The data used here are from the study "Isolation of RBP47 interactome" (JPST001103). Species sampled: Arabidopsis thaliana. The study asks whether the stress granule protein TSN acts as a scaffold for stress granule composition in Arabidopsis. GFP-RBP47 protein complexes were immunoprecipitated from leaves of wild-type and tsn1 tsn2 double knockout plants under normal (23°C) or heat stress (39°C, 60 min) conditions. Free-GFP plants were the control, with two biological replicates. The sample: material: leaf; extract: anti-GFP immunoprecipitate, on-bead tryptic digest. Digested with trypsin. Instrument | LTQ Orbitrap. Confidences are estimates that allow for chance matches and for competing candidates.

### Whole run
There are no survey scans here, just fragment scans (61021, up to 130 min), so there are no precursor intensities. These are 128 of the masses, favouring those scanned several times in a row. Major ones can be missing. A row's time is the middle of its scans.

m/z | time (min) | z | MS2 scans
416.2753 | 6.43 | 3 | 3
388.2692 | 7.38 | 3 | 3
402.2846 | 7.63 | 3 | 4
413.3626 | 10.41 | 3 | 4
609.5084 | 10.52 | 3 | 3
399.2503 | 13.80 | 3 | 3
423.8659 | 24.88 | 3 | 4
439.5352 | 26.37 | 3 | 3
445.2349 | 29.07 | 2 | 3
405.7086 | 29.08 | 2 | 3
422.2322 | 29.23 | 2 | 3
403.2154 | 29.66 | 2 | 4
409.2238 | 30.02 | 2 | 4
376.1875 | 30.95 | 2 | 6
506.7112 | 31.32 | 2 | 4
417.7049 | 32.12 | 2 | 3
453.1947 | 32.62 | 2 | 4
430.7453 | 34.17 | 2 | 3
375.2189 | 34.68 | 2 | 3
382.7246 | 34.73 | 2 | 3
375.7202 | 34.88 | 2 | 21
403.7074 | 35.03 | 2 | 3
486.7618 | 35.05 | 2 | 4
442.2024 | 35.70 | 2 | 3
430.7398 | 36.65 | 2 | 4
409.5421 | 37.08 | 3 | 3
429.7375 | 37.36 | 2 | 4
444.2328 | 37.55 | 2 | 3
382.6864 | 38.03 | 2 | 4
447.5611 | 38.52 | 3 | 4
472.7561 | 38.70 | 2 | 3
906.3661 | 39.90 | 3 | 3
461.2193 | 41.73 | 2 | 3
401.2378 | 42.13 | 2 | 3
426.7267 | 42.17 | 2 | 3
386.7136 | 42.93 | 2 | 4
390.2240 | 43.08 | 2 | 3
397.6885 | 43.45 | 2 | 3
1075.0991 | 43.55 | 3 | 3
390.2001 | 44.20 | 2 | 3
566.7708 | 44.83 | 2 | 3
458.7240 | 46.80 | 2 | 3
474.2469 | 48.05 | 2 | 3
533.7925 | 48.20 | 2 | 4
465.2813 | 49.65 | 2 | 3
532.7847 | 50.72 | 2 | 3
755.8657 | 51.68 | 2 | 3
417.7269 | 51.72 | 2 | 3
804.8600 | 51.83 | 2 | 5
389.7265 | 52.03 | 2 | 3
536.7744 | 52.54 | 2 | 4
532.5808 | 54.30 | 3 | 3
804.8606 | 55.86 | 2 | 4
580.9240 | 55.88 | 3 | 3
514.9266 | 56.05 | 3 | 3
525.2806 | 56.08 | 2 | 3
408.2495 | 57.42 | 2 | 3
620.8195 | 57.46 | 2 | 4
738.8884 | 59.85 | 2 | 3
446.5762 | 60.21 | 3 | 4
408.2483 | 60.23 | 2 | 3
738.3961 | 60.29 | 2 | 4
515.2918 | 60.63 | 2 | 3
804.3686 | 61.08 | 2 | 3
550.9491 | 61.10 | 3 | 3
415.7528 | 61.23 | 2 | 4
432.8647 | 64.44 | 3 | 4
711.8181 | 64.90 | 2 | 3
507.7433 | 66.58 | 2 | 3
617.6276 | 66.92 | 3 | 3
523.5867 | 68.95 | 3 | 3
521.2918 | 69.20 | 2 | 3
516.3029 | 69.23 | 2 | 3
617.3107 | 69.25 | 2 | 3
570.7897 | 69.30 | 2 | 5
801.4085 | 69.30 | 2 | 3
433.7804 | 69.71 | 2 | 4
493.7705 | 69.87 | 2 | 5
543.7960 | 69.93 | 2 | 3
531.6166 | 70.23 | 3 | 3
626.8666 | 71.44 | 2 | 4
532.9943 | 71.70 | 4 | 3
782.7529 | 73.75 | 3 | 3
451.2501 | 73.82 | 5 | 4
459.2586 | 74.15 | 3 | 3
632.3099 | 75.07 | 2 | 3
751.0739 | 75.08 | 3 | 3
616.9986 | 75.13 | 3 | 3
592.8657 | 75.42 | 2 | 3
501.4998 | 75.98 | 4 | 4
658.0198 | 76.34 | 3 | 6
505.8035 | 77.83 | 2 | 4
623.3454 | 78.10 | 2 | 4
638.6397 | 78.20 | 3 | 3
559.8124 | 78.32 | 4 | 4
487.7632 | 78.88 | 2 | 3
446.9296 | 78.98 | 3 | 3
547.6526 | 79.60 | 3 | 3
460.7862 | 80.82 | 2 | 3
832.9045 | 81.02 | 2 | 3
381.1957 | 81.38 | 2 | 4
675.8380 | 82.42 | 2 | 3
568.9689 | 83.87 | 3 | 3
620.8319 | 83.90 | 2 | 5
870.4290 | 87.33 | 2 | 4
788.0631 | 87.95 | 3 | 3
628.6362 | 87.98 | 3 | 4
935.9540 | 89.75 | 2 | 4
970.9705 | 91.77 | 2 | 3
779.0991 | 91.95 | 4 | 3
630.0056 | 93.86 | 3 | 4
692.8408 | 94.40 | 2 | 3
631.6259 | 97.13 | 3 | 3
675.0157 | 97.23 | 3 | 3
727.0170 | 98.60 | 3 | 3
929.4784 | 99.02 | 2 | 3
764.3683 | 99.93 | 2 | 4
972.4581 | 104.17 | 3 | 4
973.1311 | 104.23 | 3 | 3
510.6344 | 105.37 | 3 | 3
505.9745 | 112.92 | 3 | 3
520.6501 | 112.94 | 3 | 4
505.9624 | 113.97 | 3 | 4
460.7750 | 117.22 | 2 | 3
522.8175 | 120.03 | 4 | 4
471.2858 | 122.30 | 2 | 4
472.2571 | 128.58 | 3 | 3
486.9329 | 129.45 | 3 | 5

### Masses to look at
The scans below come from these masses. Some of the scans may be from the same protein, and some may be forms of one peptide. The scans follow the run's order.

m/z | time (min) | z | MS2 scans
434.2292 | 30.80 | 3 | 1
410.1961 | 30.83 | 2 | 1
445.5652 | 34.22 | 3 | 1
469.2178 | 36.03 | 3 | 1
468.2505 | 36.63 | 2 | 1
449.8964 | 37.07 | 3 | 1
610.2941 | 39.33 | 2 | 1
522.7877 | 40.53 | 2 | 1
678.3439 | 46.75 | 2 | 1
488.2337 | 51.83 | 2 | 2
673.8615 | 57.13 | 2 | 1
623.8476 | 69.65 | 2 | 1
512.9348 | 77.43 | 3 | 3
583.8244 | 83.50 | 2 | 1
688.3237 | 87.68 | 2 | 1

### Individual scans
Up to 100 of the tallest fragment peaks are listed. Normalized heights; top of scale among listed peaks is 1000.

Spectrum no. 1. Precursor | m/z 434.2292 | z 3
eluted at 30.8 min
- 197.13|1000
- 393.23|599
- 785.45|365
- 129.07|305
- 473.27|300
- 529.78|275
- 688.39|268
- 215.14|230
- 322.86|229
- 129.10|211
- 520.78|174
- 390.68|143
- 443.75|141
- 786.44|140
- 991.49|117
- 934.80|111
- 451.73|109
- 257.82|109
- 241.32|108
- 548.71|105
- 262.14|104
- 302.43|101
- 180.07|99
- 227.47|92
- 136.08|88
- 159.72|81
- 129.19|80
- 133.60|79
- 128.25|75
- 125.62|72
Annotation: 129.10 = y1-H2O; 215.14 = a2; 393.23 = y7++; 443.75 = y8++; 473.27 = y4; 520.78 = y10-H2O++; 529.78 = y10++; 688.39 = y6; 785.45 = y7
Leading candidate: EIGDTPSKPTQK
Probability: 90%

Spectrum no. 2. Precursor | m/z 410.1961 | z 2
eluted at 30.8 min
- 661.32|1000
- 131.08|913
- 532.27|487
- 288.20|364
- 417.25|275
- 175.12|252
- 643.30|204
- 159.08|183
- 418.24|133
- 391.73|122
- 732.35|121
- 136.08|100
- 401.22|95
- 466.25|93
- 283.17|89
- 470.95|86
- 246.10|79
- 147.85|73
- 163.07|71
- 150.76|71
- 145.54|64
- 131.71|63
Annotation: 131.08 = a2; 159.08 = b2; 175.12 = y1; 288.20 = y2; 417.25 = y3; 532.27 = y4; 643.30 = y5-H2O; 661.32 = y5; 732.35 = y6
Leading candidate: SAEDELR
Probability: 99%

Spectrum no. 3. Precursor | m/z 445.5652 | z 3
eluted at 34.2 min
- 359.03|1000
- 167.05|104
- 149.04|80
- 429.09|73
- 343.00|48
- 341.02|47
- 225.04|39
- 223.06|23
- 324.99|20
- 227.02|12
Annotation: no assignments
Leading candidate: KKWNSEETSPK isolated at M+1
Probability: 35%
Runners-up: another sequence or form (65%)

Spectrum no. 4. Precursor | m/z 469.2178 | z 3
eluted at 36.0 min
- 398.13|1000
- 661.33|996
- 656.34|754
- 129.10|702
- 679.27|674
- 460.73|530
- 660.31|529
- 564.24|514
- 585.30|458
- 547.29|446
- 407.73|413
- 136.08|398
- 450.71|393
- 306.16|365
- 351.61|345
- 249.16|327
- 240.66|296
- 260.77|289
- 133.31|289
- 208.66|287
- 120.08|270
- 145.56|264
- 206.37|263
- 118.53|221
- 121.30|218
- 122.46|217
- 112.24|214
Annotation: 306.16 = y2; 564.24 = y4; 585.30 = b5; 656.34 = b6; 679.27 = y5
Leading candidate: LREGEAADEEMR
Probability: 45%
Runners-up: IREGEAADEEMR (45%)

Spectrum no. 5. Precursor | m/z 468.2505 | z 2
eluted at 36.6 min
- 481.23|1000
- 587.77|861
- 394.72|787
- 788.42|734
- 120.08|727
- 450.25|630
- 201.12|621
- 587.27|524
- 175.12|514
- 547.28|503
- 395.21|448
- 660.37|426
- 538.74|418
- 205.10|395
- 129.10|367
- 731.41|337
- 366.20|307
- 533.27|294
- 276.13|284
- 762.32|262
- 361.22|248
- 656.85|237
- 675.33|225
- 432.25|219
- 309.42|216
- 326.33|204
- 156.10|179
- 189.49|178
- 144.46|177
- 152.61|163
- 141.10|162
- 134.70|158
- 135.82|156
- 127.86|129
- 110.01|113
Annotation: 120.08 = immonium F; 175.12 = y1; 205.10 = b2; 276.13 = b3; 366.20 = y6++; 394.72 = y7++; 432.25 = y3; 547.28 = y4; 660.37 = y5; 731.41 = y6; 788.42 = y7
Leading candidate: FGALDKER
Probability: 99%

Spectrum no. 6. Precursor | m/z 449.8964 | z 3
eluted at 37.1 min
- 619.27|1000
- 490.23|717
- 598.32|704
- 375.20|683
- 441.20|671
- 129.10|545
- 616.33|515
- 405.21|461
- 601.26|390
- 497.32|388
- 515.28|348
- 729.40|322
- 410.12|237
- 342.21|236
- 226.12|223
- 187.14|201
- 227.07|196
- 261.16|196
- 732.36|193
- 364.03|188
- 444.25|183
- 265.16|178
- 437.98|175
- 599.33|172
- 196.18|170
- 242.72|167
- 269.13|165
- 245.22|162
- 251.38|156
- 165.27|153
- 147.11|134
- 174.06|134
Annotation: 129.10 = y1-H2O; 147.11 = y1; 261.16 = y2; 375.20 = y4; 444.25 = b4; 490.23 = y5; 515.28 = b5; 598.32 = b6-H2O; 601.26 = y6-H2O; 616.33 = b6; 619.27 = y6; 729.40 = b7; 732.36 = y7
Leading candidate: KSEVATIEDGGNK
Probability: 99%

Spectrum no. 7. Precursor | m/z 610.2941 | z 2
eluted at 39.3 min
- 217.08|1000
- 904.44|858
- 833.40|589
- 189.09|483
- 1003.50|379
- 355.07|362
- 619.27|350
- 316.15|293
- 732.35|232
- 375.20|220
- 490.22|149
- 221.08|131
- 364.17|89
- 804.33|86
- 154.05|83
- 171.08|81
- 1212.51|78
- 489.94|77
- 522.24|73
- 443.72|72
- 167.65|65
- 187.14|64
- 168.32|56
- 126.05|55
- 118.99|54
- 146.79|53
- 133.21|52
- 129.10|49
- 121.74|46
Compared with scan 6, this peptide measures about 128.09 Da lighter. Shared peaks include scan 6's y4, y5, y6 and y7. Moved by the same mass: that scan's b4 to 316.15 (b3 here).
Annotation: 129.10 = y1-H2O; 189.09 = a2; 217.08 = b2; 316.15 = b3; 375.20 = y4; 443.72 = y9-H2O++; 490.22 = y5; 619.27 = y6; 732.35 = y7; 833.40 = y8; 904.44 = y9; 1003.50 = y10
Leading candidate: SEVATIEDGGNK
Probability: 99%

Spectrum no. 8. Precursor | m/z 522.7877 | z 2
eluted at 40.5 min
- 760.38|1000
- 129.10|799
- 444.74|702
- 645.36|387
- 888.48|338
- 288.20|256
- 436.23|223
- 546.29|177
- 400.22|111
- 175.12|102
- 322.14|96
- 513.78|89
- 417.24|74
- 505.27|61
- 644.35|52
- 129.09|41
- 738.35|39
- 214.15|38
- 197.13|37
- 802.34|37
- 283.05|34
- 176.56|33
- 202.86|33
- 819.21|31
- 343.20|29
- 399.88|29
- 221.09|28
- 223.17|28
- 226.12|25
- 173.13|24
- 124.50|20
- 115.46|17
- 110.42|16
Annotation: 175.12 = y1; 288.20 = y2; 400.22 = y3-NH3; 417.24 = y3; 513.78 = precursor-H2O++; 546.29 = y4
Leading candidate: KQELEELR
Probability: 95%

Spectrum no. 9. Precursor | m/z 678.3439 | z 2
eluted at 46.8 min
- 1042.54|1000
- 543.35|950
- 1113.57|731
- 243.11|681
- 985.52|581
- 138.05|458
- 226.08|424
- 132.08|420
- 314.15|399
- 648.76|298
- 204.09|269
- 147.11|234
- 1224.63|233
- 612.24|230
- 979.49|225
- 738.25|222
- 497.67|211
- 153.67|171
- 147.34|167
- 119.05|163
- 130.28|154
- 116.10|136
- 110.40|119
Annotation: 147.11 = y1; 226.08 = b2-NH3; 243.11 = b2; 314.15 = b3; 543.35 = y5; 985.52 = y9; 1042.54 = y10; 1113.57 = y11; 1224.63 = y12-NH3
Leading candidate: NQAGPETDPSLVK
Probability: 90%

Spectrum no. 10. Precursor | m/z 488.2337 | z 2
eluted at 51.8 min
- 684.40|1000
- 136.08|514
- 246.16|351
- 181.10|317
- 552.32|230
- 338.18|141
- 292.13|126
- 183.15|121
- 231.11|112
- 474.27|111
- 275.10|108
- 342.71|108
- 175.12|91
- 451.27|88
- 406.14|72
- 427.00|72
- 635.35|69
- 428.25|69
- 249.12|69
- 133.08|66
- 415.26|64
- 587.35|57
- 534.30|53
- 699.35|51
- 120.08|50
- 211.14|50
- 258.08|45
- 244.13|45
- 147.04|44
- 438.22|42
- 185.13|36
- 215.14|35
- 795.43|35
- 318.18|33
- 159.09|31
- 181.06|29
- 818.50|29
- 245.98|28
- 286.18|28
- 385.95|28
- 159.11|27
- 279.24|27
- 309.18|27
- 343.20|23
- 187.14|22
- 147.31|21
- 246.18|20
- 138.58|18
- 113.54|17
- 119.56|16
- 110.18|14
Annotation: 120.08 = immonium F; 136.08 = immonium Y; 175.12 = y1; 249.12 = a2; 338.18 = y2; 406.14 = b3-H2O; 451.27 = y3; 534.30 = y4-H2O; 552.32 = y4; 635.35 = y5-CH4SO; 699.35 = y5
Leading candidate: EFM[Oxidation]TIYR
Probability: 99%

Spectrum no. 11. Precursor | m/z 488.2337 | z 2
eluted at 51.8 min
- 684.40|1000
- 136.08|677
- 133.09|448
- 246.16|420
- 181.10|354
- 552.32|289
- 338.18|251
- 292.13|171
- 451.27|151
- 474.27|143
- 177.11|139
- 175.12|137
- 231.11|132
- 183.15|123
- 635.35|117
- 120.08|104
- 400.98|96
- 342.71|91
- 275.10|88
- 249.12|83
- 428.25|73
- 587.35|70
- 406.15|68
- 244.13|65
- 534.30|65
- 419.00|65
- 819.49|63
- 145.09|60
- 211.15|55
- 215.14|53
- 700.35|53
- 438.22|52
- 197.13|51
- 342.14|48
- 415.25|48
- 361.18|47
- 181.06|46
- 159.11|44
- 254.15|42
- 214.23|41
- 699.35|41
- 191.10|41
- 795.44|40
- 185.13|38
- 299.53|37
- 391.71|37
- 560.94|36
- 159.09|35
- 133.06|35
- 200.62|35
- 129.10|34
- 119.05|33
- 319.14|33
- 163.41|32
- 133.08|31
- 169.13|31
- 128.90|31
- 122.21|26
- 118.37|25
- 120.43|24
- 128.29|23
The same precursor as scan 10 and at about the same time. The peaks in common include scan 10's y1, y2, y3, y4 and y5.
Annotation: 120.08 = immonium F; 136.08 = immonium Y; 175.12 = y1; 249.12 = a2; 338.18 = y2; 406.15 = b3-H2O; 451.27 = y3; 534.30 = y4-H2O; 552.32 = y4; 635.35 = y5-CH4SO; 699.35 = y5
Leading candidate: EFM[Oxidation]TIYR
Probability: 99%

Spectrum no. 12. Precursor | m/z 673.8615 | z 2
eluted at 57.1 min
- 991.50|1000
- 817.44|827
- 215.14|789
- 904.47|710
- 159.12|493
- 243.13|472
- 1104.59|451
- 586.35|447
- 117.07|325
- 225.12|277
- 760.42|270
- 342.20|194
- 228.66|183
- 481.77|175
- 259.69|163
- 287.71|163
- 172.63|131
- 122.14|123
Annotation: 215.14 = a2; 225.12 = b2-H2O; 243.13 = b2; 586.35 = y5; 760.42 = y7; 817.44 = y8; 904.47 = y9; 991.50 = y10; 1104.59 = y11
Leading candidate: ELLSSGSSPTQLK
Probability: 99%

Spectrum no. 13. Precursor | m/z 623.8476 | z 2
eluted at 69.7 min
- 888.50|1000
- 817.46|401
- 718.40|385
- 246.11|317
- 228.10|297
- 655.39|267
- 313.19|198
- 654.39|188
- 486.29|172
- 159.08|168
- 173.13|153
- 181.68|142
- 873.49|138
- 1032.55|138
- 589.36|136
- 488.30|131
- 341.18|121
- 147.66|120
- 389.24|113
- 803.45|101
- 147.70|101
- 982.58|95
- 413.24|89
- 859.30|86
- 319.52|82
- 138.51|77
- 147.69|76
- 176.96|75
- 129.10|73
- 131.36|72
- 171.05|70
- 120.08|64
Annotation: 129.10 = y1-H2O; 159.08 = b2; 228.10 = b3-H2O; 246.11 = b3; 341.18 = b4-H2O; 389.24 = y3; 413.24 = internal-IAVE; 488.30 = y4; 589.36 = y5; 718.40 = y6; 817.46 = y7; 888.50 = y8
Leading candidate: TGSIAVETVELK
Probability: 99%

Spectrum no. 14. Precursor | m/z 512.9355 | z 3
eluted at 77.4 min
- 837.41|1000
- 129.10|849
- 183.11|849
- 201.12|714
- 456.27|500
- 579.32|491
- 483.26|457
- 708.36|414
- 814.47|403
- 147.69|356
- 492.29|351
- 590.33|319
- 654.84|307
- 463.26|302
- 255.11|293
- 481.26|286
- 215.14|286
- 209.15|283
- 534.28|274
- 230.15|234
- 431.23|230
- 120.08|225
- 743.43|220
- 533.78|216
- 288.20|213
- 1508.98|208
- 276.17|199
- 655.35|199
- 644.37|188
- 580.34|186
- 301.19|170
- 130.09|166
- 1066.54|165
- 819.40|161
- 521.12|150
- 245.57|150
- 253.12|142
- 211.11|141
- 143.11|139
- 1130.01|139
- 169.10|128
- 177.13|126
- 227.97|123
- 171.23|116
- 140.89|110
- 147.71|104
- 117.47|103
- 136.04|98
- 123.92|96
Annotation: 120.08 = immonium F; 201.12 = a2; 211.11 = b2-H2O; 288.20 = y2; 483.26 = y8++; 492.29 = y4; 533.78 = y9++; 534.28 = y9++ isotope; 579.32 = y5; 590.33 = y10++; 654.84 = y11++; 708.36 = y6; 819.40 = y7-H2O; 837.41 = y7; 1066.54 = y9
Leading candidate: EVELTKEESGFLR
Probability: 99%

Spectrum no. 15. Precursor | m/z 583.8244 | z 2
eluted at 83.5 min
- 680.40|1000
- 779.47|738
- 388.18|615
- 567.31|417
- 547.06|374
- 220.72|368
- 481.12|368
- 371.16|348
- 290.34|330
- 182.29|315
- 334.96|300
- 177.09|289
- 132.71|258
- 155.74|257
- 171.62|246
Annotation: 177.09 = y2; 371.16 = y4-NH3; 388.18 = y4; 567.31 = b5; 680.40 = b6; 779.47 = b7
Leading candidate: VPQLEIVPNSA
Probability: 90%

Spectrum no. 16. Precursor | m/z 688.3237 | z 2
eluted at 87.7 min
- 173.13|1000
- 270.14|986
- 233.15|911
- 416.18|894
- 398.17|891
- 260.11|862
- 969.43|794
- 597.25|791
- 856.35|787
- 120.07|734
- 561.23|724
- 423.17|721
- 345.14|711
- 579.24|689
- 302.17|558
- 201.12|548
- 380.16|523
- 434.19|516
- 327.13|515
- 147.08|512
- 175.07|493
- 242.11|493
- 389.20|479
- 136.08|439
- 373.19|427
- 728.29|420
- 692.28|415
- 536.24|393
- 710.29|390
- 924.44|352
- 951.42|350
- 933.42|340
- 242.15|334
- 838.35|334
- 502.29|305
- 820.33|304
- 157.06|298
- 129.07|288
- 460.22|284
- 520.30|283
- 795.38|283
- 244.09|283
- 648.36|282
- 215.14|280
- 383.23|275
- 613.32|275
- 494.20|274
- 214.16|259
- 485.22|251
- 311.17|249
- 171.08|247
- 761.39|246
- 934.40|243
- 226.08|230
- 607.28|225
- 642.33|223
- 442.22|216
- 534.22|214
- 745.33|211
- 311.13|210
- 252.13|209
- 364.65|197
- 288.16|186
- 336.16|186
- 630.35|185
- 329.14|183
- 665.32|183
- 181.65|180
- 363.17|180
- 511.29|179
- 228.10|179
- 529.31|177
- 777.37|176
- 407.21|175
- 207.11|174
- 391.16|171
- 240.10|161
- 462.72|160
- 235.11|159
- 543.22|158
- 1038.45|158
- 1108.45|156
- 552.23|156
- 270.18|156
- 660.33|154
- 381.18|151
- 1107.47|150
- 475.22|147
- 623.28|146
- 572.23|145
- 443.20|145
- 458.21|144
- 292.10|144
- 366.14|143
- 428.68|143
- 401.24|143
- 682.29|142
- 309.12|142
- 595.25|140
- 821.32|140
Annotation: 120.07 = y1; 136.08 = immonium Y; 147.08 = a2; 157.06 = b2-H2O; 173.13 = internal-LS-CO; 175.07 = b2; 201.12 = internal-LS; 207.11 = internal-AY-CO; 214.16 = internal-QL-CO; 215.14 = y2-H2O; 233.15 = y2; 235.11 = internal-AY; 242.15 = internal-QL; 244.09 = b3-H2O; 260.11 = internal-MQ; 270.14 = internal-LSS-H2O; 288.16 = internal-LSS; 302.17 = y3-H2O; 336.16 = internal-TAY; 345.14 = b4-H2O; 373.19 = internal-MQL; 389.20 = y4-H2O; 401.24 = internal-LSSL; 407.21 = y4; 416.18 = b5-H2O; 423.17 = internal-YMQ; 434.19 = b5; 460.22 = internal-MQLS; 494.20 = internal-AYMQ; 502.29 = y5-H2O; 520.30 = y5; 579.24 = b6-H2O; 597.25 = b6; 630.35 = y6-H2O; 648.36 = y6; 710.29 = b7-H2O; 728.29 = b7; 838.35 = b8-H2O; 856.35 = b8; 924.44 = y8-H2O; 951.42 = b9-H2O; 969.43 = b9; 1038.45 = b10-H2O
Leading candidate: SSSTAYMQLSSLT
Probability: 99%

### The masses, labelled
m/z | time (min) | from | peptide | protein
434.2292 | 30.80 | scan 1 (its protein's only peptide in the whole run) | EIGDTPSKPTQK | CYP57 (rests on one peptide)
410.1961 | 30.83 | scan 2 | SAEDELR | RDP1
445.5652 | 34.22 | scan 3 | KKWNSEETSPK isolated at M+1 (only a guess) | CIP7, if the peptide is right
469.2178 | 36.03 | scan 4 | LREGEAADEEMR (I or L uncertain) | At1g36730
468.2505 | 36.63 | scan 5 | FGALDKER | PDP3 (or a close relative)
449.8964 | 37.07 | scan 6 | KSEVATIEDGGNK | PDP3
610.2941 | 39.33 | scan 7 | SEVATIEDGGNK | PDP3
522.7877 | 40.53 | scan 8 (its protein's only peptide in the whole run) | KQELEELR | hypothetical protein (A0A654EDP4) (rests on one peptide)
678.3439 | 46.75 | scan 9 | NQAGPETDPSLVK | CIP7
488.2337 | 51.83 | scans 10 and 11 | EFM[Oxidation]TIYR | PDP3
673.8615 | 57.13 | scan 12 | ELLSSGSSPTQLK | At1g36730
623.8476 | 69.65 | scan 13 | TGSIAVETVELK | RDP1
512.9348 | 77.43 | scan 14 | EVELTKEESGFLR | RPL6
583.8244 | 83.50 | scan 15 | VPQLEIVPNSA | CSN1S1 of Bos taurus, a contaminant
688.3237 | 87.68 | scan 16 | SSSTAYMQLSSLT | -

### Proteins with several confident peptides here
- Scans 2 and 13: 2 peptides of Ribosome assembly factor mrt4 (RDP1, Q94AK8). These scans cover residues 81-87 and 128-139 of its 235 residues.
- Scans 4 and 12: 2 peptides of Probable eukaryotic translation initiation factor 5-1 (At1g36730, Q9C8F1). These scans cover residues 167-178 and 298-310 of its 439 residues.
- Scans 5, 6, 7, 10 and 11: 4 peptides of PWWP domain-containing protein 3 (PDP3, Q9FNE4). These scans cover residues 441-453, 653-659 and 889-896 of its 1008 residues. 1 of the peptides could also come from a close relative.